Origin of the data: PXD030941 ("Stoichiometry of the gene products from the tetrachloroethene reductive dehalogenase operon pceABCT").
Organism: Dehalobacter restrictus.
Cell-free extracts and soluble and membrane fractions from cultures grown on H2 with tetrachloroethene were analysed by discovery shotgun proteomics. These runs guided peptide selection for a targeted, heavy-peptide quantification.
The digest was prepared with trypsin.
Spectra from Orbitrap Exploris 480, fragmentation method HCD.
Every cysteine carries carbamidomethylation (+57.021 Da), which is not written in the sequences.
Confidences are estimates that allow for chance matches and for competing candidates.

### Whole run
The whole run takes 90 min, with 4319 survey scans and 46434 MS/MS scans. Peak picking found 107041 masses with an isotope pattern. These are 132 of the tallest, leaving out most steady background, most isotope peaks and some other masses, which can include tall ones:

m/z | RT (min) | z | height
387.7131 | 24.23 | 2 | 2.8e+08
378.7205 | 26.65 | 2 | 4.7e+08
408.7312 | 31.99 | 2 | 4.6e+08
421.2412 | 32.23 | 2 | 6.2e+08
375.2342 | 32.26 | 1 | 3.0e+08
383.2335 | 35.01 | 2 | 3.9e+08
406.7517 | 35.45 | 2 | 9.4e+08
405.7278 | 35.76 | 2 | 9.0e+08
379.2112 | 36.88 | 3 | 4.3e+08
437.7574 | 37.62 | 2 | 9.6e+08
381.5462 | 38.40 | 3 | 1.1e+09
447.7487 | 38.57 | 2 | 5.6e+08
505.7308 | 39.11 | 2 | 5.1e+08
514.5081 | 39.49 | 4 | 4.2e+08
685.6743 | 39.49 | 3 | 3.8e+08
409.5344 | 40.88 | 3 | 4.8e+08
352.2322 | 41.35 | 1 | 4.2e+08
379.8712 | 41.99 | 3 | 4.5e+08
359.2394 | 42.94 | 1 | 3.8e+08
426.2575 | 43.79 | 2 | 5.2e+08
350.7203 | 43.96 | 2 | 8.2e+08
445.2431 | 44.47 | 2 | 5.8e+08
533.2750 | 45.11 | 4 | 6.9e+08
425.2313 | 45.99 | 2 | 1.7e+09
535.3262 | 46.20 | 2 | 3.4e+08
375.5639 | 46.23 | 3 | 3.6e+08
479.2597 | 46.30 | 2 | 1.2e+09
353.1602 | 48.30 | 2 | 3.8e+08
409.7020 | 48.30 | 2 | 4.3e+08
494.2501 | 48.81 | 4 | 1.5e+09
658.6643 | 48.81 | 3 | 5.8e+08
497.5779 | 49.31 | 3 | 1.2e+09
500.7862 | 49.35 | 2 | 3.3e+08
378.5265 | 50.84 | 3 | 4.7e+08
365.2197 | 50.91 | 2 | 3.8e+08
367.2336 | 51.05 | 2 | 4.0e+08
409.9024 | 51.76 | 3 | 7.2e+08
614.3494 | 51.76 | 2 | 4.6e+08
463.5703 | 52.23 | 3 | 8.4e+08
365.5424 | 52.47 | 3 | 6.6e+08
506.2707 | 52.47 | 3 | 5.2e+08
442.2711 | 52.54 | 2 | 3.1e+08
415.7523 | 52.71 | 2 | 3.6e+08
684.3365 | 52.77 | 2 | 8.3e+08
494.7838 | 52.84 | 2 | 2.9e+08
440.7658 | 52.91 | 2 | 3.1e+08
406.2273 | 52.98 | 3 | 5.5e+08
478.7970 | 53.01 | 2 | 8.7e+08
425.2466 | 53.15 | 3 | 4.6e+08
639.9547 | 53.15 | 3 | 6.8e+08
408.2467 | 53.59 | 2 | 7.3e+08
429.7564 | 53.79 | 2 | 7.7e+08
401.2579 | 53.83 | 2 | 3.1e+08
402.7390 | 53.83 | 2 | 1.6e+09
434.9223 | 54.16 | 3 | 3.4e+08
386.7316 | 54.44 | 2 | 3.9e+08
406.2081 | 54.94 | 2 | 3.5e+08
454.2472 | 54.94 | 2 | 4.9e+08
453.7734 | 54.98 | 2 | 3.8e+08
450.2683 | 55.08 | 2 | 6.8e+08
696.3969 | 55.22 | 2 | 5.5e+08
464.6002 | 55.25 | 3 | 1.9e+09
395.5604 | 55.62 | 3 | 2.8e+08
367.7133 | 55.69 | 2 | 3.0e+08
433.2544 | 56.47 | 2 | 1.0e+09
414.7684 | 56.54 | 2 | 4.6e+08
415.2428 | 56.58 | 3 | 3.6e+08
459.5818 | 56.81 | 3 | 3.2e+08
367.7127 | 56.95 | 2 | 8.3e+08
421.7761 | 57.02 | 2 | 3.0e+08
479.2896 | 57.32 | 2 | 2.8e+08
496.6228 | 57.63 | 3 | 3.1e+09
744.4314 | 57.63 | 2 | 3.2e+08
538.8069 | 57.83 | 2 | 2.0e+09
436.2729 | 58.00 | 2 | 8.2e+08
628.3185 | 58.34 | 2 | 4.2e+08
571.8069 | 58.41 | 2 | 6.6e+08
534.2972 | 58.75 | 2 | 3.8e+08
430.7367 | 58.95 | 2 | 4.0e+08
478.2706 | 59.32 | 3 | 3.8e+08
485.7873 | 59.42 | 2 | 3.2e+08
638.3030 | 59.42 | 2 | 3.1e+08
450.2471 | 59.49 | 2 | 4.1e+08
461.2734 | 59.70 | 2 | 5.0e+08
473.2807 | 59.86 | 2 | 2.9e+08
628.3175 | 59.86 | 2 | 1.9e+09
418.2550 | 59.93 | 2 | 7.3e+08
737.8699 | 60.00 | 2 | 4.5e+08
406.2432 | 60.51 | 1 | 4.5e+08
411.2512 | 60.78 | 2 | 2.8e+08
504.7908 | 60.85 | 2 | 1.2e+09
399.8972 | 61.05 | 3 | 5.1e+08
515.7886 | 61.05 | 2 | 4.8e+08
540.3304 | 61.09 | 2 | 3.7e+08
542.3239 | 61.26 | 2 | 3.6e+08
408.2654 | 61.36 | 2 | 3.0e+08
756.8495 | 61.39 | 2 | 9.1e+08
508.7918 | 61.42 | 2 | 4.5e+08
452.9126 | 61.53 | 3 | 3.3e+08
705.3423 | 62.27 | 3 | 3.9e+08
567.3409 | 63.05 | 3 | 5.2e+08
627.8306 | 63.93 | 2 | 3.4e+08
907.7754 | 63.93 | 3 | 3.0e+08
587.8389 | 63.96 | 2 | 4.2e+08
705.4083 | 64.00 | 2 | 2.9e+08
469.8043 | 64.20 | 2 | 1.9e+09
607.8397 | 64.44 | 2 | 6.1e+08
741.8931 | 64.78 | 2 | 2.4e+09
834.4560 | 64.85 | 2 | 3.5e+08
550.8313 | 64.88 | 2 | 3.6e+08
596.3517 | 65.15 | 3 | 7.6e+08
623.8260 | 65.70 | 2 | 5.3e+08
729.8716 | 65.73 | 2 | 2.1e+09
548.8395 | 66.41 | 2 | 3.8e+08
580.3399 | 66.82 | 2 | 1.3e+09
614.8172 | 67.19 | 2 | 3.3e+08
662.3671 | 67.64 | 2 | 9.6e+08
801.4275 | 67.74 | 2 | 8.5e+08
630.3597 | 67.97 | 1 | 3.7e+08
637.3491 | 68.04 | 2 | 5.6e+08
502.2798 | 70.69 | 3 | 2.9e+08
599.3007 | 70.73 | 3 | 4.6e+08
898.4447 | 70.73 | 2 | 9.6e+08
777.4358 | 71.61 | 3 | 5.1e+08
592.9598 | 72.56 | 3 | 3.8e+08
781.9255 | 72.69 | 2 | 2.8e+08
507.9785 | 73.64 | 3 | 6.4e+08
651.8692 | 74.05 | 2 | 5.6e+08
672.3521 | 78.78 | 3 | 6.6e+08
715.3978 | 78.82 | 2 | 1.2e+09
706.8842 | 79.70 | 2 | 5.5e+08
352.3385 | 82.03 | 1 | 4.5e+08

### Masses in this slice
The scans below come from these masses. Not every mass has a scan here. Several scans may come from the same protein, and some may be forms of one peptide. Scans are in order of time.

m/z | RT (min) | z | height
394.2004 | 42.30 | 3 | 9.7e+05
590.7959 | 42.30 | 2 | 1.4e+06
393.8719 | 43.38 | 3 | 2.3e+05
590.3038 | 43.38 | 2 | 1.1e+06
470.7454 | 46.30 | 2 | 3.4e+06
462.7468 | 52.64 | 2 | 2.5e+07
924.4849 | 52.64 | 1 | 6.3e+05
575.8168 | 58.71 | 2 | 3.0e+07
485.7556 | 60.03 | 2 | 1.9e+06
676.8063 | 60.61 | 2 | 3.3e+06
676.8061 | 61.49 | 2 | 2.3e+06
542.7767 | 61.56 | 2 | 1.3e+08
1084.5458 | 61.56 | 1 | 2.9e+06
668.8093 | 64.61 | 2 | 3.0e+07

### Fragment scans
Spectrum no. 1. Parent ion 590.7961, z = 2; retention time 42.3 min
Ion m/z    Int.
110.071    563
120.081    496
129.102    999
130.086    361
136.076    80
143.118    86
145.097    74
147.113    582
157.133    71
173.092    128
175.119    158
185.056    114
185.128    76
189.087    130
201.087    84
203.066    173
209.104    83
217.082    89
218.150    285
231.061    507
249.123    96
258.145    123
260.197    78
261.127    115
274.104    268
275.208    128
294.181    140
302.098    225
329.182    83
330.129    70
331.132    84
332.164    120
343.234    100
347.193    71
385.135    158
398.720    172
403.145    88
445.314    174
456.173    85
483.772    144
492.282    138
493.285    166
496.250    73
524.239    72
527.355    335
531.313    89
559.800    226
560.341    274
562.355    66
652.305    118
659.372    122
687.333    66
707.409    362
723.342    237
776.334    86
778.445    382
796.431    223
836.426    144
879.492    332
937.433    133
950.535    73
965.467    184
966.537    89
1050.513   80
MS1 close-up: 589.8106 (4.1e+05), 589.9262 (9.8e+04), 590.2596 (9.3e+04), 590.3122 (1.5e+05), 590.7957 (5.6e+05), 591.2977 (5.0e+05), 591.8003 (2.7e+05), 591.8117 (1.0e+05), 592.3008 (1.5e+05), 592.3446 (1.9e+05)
Assignment: DDATAFN[Deamidated]GIKK (0.99)
From: Phosphoribosylaminoimidazole-succinocarboxamide synthase (purC, A0A857DIU4)
Assignments:
- imm(F), 120.081
- y(1)-H2O, 129.102
- y(1)-NH3, 130.086
- y(1), 147.113
- a(2), 203.066
- b(2), 231.061
- a(3), 274.104
- y(2), 275.208
- b(3), 302.098
- b(4)-H2O, 385.135
- b(4), 403.145
- y(4), 445.314
- b(5)-H2O, 456.173
- y(5), 560.341
- y(6), 707.409
- y(7), 778.445
- y(8), 879.492
- y(9), 950.535

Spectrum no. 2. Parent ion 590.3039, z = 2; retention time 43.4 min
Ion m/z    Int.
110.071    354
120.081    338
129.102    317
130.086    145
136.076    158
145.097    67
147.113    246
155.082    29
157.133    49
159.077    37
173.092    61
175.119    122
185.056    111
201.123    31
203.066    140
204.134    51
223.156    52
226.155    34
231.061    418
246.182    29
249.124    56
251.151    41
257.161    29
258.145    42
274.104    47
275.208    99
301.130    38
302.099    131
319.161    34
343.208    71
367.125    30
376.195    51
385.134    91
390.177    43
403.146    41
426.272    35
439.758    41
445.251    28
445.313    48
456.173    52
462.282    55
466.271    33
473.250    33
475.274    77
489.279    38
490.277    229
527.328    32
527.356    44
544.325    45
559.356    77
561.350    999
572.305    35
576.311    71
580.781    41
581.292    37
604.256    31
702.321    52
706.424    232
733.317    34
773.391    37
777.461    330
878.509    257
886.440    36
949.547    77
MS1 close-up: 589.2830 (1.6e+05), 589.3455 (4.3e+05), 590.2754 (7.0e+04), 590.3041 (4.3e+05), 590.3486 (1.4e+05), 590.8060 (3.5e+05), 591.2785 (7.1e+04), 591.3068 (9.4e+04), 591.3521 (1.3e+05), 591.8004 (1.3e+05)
Against scan 1, the neutral mass is about 0.98 Da lighter. The peaks in common include that scan's b(2), b(3), b(4), y(1), y(2) and y(4). Shifted by that mass: that scan's y(5) to 559.356, y(6) to 706.424, y(7) to 777.461, y(8) to 878.509, y(9) to 949.547.
Assignment: DDATAFNGIKK (0.99)
From: Phosphoribosylaminoimidazole-succinocarboxamide synthase (purC, A0A857DIU4)
Assignments:
- imm(F), 120.081
- y(1)-H2O, 129.102
- y(1)-NH3, 130.086
- int AT-CO, 145.097
- y(1), 147.113
- int AT-H2O, 155.082
- int AT, 173.092
- a(2), 203.066
- b(2), 231.061
- a(3), 274.104
- y(2), 275.208
- b(3), 302.099
- b(4)-H2O, 385.134
- int AFNG, 390.177
- b(4), 403.146
- y(8) 2+, 439.758
- y(4), 445.313
- b(5)-H2O, 456.173
- y(9)-H2O 2+, 466.271
- y(9) 2+, 475.274
- y(5), 559.356
- y(6), 706.424
- y(7), 777.461
- y(8), 878.509
- y(9), 949.547

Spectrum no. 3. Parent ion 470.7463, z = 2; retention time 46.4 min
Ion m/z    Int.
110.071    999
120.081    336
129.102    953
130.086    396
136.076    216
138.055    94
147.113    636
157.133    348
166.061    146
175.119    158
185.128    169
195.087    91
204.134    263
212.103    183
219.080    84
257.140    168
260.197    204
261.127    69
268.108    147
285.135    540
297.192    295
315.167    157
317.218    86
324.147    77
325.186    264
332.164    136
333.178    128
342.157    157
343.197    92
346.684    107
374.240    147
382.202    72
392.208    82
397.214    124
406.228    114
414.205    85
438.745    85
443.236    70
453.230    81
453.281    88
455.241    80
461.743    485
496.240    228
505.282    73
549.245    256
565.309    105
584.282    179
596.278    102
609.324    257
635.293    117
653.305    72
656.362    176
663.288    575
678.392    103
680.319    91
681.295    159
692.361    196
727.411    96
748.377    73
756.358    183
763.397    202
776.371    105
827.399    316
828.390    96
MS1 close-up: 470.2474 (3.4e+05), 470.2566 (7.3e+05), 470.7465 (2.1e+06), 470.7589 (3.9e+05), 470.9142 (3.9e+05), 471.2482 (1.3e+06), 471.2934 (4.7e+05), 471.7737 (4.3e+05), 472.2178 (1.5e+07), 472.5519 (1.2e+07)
Assignment: LAM[Oxidation]LYEGK (0.99)
From: Phosphoribosylaminoimidazole-succinocarboxamide synthase (purC, A0A857DIU4)
Assignments:
- y(1)-H2O, 129.102
- y(1)-NH3, 130.086
- imm(Y), 136.076
- y(1), 147.113
- a(2), 157.133
- b(2), 185.128
- y(2), 204.134
- y(3)-H2O, 315.167
- b(3), 332.164
- y(3), 333.178
- y(7)-CH4SO 2+, 382.202
- y(7) 2+, 414.205
- parent-CH4SO 2+, 438.745
- parent-H2O 2+, 461.743
- y(4), 496.240
- y(5), 609.324
- y(6)-CH4SO, 692.361
- y(6), 756.358
- y(7)-CH4SO, 763.397
- b(7)-H2O, 776.371
- y(7), 827.399

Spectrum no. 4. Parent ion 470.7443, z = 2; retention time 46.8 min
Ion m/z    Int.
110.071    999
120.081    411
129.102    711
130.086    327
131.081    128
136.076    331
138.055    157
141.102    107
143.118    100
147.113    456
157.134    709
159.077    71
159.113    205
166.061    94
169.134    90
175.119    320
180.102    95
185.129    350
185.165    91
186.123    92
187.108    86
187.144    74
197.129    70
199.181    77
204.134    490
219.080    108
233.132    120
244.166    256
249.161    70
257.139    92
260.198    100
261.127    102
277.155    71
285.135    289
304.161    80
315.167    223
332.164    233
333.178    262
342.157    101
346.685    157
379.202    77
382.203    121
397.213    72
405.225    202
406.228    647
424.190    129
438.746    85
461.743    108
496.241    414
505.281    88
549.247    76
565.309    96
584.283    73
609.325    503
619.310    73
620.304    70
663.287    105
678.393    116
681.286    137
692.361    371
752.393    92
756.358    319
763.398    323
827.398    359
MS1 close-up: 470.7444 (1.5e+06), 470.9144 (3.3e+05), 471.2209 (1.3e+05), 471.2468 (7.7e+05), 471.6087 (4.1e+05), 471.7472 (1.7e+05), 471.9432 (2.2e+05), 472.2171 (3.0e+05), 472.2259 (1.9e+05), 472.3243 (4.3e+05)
Same precursor as scan 3 and at about the same time. Recurring here: scan 3's b(3), y(1), y(2), y(3), y(4), y(5), y(6) and y(7).
Assignment: LAM[Oxidation]LYEGK (0.99)
From: Phosphoribosylaminoimidazole-succinocarboxamide synthase (purC, A0A857DIU4)
Assignments:
- y(1)-H2O, 129.102
- y(1)-NH3, 130.086
- imm(Y), 136.076
- y(1), 147.113
- a(2), 157.134
- b(2), 185.129
- y(2)-H2O, 186.123
- y(2)-NH3, 187.108
- y(2), 204.134
- y(3)-H2O, 315.167
- b(3), 332.164
- y(3), 333.178
- int M[Oxidation]LY, 424.190
- parent-CH4SO 2+, 438.746
- parent-H2O 2+, 461.743
- y(4), 496.241
- y(5), 609.325
- y(6)-CH4SO, 692.361
- y(6), 756.358
- y(7)-CH4SO, 763.398
- y(7), 827.398

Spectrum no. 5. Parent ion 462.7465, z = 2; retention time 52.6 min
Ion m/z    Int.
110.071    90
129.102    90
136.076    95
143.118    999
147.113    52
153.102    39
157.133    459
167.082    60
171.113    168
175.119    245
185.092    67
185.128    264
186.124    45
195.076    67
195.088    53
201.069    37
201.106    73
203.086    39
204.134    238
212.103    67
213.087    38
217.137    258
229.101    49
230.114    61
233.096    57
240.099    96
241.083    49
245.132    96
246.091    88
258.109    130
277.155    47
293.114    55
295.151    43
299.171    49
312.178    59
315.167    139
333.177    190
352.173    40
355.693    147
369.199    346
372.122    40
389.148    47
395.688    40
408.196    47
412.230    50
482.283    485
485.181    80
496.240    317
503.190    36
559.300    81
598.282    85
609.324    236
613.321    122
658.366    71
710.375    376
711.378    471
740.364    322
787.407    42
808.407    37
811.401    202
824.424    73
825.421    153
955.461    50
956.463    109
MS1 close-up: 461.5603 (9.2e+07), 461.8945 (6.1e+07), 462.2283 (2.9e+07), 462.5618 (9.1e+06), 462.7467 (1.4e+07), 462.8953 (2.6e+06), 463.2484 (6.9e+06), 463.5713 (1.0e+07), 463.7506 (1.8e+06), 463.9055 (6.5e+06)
Compared with scan 4, the neutral mass is about 16.00 Da lighter. Recurring here: that scan's b(2), y(1), y(2), y(3), y(4) and y(5). Shifted by that mass: scan 4's y(6) to 740.364, y(7) to 811.401.
Assignment: LAMLYEGK (0.99)
From: Phosphoribosylaminoimidazole-succinocarboxamide synthase (purC, A0A857DIU4)
Assignments:
- y(1)-H2O, 129.102
- imm(Y), 136.076
- y(1), 147.113
- a(2), 157.133
- b(2), 185.128
- y(2)-H2O, 186.124
- y(2), 204.134
- y(3)-H2O, 315.167
- y(3), 333.177
- int MLY, 408.196
- y(4), 496.240
- y(5), 609.324
- y(6), 740.364
- y(7), 811.401
Likely also present: GLQEMNPMLGHR [z=3] - b(2) 171.113, y(1) 175.119, b(3) 299.171, y(2) 312.178, y(3) 369.199, y(4) 482.283, y(5) 613.321, y(6) 710.375, y(7) 824.424, y(8) 955.461

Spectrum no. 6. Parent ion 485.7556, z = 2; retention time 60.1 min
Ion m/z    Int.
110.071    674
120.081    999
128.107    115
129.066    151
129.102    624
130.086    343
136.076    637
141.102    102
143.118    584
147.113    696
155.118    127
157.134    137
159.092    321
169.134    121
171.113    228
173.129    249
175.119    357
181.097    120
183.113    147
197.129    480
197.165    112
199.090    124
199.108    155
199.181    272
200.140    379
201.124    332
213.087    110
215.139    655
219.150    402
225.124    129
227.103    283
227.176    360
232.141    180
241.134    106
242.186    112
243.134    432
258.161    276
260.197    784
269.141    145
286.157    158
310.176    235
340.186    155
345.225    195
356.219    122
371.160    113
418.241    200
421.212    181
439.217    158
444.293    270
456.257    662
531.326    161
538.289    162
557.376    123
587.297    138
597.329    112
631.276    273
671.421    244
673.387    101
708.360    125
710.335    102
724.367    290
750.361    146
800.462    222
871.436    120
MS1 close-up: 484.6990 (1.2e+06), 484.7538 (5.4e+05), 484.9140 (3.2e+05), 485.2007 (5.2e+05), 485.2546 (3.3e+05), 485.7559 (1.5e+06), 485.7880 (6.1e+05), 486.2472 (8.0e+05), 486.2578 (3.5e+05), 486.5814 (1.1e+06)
Assignment: VFWVEYK (0.99)
From: Phosphoribosylaminoimidazole-succinocarboxamide synthase (purC, A0A857DIU4)
Assignments:
- imm(F), 120.081
- y(1)-H2O, 129.102
- y(1)-NH3, 130.086
- imm(Y), 136.076
- y(1), 147.113
- imm(W), 159.092
- a(2), 219.150
- y(2), 310.176
- y(3)-H2O, 421.212
- y(3), 439.217
- y(4), 538.289
- y(5), 724.367
- y(6), 871.436

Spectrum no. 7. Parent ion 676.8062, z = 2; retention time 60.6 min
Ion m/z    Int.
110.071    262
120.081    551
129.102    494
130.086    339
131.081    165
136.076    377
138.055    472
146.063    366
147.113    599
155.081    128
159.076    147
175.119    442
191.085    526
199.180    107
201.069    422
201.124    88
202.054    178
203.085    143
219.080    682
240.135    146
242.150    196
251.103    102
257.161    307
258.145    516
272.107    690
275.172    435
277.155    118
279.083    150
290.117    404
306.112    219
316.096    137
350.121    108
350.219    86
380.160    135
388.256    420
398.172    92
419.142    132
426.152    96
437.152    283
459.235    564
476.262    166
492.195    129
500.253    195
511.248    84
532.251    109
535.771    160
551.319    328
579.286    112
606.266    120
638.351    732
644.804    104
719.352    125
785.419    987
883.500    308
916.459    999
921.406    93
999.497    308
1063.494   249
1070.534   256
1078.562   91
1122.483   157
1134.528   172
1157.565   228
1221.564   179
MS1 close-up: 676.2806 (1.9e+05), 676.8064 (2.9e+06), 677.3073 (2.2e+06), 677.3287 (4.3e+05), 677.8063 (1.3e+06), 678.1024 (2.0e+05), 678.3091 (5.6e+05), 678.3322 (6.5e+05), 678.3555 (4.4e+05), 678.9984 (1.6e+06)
Assignment: MSAM[Oxidation]MFSYLQK (0.99)
From: Phosphoribosylaminoimidazole-succinocarboxamide synthase (purC, A0A857DIU4)
Assignments:
- imm(F), 120.081
- y(1)-H2O, 129.102
- y(1)-NH3, 130.086
- int SA-CO, 131.081
- imm(Y), 136.076
- y(1), 147.113
- int SA, 159.076
- a(2), 191.085
- b(2)-H2O, 201.069
- b(2), 219.080
- int LQ, 242.150
- int SY, 251.103
- y(2)-H2O, 257.161
- y(2)-NH3, 258.145
- b(3)-H2O, 272.107
- y(2), 275.172
- int YL, 277.155
- int M[Oxidation]M, 279.083
- b(3), 290.117
- int SAM[Oxidation], 306.112
- int AM[Oxidation]M, 350.121
- int FSY-H2O, 380.160
- y(3), 388.256
- int FSY, 398.172
- b(4)-H2O, 419.142
- int M[Oxidation]MF, 426.152
- b(4), 437.152
- y(8)-CH4SO 2+, 500.253
- y(8) 2+, 532.251
- y(4), 551.319
- y(5), 638.351
- parent-CH4SO 2+, 644.804
- y(6), 785.419
- y(7), 916.459
- y(8)-CH4SO, 999.497
- y(8), 1063.494
- y(9)-CH4SO, 1070.534
- y(9), 1134.528
- y(10)-CH4SO, 1157.565
- y(10), 1221.564

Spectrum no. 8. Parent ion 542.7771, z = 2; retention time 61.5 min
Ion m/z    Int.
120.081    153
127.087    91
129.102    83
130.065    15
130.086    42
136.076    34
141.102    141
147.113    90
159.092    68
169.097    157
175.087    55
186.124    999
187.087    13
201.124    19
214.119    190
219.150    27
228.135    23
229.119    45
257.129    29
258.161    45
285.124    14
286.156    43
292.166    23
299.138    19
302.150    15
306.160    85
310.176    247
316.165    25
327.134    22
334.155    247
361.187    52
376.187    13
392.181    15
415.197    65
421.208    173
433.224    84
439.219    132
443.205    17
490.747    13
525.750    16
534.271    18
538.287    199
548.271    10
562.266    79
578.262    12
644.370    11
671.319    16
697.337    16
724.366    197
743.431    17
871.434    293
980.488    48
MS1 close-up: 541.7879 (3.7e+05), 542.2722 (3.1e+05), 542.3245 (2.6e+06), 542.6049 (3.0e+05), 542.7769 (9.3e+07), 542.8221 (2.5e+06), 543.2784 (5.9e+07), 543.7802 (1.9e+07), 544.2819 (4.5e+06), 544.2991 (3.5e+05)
Against scan 6, this peptide measures about 114.04 Da heavier. Shared peaks include scan 6's y(1), y(2), y(3), y(4), y(5) and y(6).
Assignment: NVFWVEYK (0.99)
From: Phosphoribosylaminoimidazole-succinocarboxamide synthase (purC, A0A857DIU4)
Assignments:
- imm(F), 120.081
- y(1)-H2O, 129.102
- y(1)-NH3, 130.086
- imm(Y), 136.076
- y(1), 147.113
- imm(W), 159.092
- a(2), 186.124
- int VE-CO, 201.124
- b(2), 214.119
- int VE, 229.119
- int WV-CO, 258.161
- int WV, 286.156
- y(2)-H2O, 292.166
- int FW-CO, 306.160
- y(2), 310.176
- int FW, 334.155
- b(3), 361.187
- int VEY, 392.181
- int WVE, 415.197
- y(3)-H2O, 421.208
- int VFW, 433.224
- y(3), 439.219
- y(4), 538.287
- int FWVE, 562.266
- int WVEY, 578.262
- y(5), 724.366
- y(6), 871.434

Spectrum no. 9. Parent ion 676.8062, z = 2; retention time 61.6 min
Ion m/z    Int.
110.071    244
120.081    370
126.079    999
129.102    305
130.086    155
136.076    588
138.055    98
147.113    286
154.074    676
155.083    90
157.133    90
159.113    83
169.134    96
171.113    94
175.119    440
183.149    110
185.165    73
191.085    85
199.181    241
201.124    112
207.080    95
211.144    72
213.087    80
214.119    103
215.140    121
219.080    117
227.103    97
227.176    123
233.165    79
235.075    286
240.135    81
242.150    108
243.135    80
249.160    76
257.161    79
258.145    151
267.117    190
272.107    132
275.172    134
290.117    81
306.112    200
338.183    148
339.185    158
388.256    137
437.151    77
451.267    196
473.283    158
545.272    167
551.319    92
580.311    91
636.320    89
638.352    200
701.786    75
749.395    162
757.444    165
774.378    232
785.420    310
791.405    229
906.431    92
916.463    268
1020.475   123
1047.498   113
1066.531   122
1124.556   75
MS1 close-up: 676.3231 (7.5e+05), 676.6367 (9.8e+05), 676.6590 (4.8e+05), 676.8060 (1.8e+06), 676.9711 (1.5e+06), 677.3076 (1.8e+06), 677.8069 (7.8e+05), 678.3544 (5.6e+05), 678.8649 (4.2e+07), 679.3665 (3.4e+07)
The same precursor as scan 7. Recurring here: that scan's b(4), y(1), y(2), y(3), y(4), y(5), y(6) and y(7).
Assignment: MSAM[Oxidation]MFSYLQK (0.60) or M[Oxidation]SAMMFSYLQK (0.40)
Positional isomers that this scan does not fully resolve.
From: Phosphoribosylaminoimidazole-succinocarboxamide synthase (purC, A0A857DIU4)
Assignments for the first candidate:
- imm(F), 120.081
- y(1)-H2O, 129.102
- y(1)-NH3, 130.086
- imm(Y), 136.076
- y(1), 147.113
- a(2), 191.085
- b(2), 219.080
- y(2)-H2O, 257.161
- y(2)-NH3, 258.145
- b(3)-H2O, 272.107
- y(2), 275.172
- b(3), 290.117
- int SAM[Oxidation], 306.112
- y(3), 388.256
- b(4), 437.151
- y(4), 551.319
- y(5), 638.352
- y(6), 785.420
- y(7), 916.463

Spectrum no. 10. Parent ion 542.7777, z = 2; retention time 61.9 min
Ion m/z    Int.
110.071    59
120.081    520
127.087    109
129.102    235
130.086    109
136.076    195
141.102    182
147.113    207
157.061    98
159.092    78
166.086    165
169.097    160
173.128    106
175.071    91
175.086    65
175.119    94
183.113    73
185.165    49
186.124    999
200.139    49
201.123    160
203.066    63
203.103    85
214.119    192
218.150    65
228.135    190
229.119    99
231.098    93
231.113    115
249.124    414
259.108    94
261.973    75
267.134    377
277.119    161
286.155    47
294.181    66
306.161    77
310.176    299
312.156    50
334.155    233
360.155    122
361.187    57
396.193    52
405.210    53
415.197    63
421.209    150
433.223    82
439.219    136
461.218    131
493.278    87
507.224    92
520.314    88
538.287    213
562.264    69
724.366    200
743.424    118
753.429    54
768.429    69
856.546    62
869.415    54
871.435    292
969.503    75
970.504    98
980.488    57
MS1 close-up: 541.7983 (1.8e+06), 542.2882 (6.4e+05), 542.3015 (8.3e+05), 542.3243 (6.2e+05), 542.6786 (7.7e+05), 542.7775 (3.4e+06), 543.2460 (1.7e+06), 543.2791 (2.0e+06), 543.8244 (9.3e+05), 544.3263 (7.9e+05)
Same precursor as scan 8 and at about the same time. Recurring here: scan 8's b(2), b(3), y(1), y(2), y(3), y(4), y(5) and y(6).
Assignment: NVFWVEYK (0.99)
From: Phosphoribosylaminoimidazole-succinocarboxamide synthase (purC, A0A857DIU4)
Assignments:
- imm(F), 120.081
- y(1)-H2O, 129.102
- y(1)-NH3, 130.086
- imm(Y), 136.076
- y(1), 147.113
- imm(W), 159.092
- a(2), 186.124
- int VE-CO, 201.123
- b(2), 214.119
- int VE, 229.119
- int WV, 286.155
- int FW-CO, 306.161
- y(2), 310.176
- int FW, 334.155
- b(3), 361.187
- int WVE, 415.197
- y(3)-H2O, 421.209
- int VFW, 433.223
- y(3), 439.219
- y(4), 538.287
- int FWVE, 562.264
- y(5), 724.366
- y(6), 871.435
- y(7), 970.504

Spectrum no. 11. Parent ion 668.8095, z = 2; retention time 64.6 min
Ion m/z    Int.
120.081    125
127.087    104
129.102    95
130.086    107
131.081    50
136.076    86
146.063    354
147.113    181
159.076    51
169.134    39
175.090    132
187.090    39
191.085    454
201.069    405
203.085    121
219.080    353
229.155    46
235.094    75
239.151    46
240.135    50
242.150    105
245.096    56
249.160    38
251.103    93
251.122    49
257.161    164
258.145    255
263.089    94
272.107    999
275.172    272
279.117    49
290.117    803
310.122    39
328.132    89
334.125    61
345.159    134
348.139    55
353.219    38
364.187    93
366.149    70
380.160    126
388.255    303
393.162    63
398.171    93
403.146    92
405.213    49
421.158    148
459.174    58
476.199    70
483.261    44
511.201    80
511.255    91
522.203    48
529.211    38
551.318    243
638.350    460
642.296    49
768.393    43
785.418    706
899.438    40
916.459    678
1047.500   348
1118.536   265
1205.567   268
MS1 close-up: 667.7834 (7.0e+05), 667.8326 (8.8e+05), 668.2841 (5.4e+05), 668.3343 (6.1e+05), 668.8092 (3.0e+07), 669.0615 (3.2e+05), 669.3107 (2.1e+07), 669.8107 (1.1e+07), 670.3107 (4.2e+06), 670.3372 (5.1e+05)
Relative to scan 7, this peptide measures about 15.99 Da lighter. The peaks in common include that scan's b(3), y(1), y(2), y(3), y(4), y(5), y(6) and y(7). Shifted by that mass: that scan's b(4) to 421.158, y(8) to 1047.500, y(9) to 1118.536, y(10) to 1205.567.
Assignment: MSAMMFSYLQK (0.99)
From: Phosphoribosylaminoimidazole-succinocarboxamide synthase (purC, A0A857DIU4)
Assignments:
- imm(F), 120.081
- y(1)-H2O, 129.102
- y(1)-NH3, 130.086
- int SA-CO, 131.081
- imm(Y), 136.076
- y(1), 147.113
- int SA, 159.076
- int AM-CO, 175.090
- a(2), 191.085
- b(2)-H2O, 201.069
- int AM, 203.085
- b(2), 219.080
- int MM-CO, 235.094
- int LQ, 242.150
- int SY, 251.103
- int MF-CO, 251.122
- y(2)-H2O, 257.161
- y(2)-NH3, 258.145
- int MM, 263.089
- b(3)-H2O, 272.107
- y(2), 275.172
- int MF, 279.117
- b(3), 290.117
- int AMM, 334.125
- int MFS-H2O, 348.139
- int SYL, 364.187
- int MFS, 366.149
- int FSY-H2O, 380.160
- y(3), 388.255
- a(4), 393.162
- int FSY, 398.171
- b(4)-H2O, 403.146
- int YLQ, 405.213
- b(4), 421.158
- int FSYL, 511.255
- int MFSY, 529.211
- y(4), 551.318
- y(5), 638.350
- y(6)-NH3, 768.393
- y(6), 785.418
- y(7)-NH3, 899.438
- y(7), 916.459
- y(8), 1047.500
- y(9), 1118.536
- y(10), 1205.567

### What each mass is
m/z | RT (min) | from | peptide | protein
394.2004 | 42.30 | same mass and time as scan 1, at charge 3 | DDATAFN[Deamidated]GIKK | purC
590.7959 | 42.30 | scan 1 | DDATAFN[Deamidated]GIKK | purC
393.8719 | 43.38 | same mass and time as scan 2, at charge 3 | DDATAFNGIKK | purC
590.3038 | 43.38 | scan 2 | DDATAFNGIKK | purC
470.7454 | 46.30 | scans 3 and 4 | LAM[Oxidation]LYEGK | purC
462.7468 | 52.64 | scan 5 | LAMLYEGK | purC
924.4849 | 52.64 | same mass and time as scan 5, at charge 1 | LAMLYEGK | purC
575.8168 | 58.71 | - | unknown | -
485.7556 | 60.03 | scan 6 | VFWVEYK | purC
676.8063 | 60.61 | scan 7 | MSAM[Oxidation]MFSYLQK | purC
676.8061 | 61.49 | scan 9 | MSAM[Oxidation]MFSYLQK (site uncertain) | purC
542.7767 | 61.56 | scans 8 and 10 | NVFWVEYK | purC
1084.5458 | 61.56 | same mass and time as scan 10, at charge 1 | NVFWVEYK | purC
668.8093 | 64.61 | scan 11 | MSAMMFSYLQK | purC

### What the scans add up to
- Scans 1, 2, 3, 4, 5, 6, 7, 8, 9, 10 and 11: 5 peptides of Phosphoribosylaminoimidazole-succinocarboxamide synthase (purC, A0A857DIU4). These scans cover residues 4-11, 22-40 and 53-63 of its 239 residues.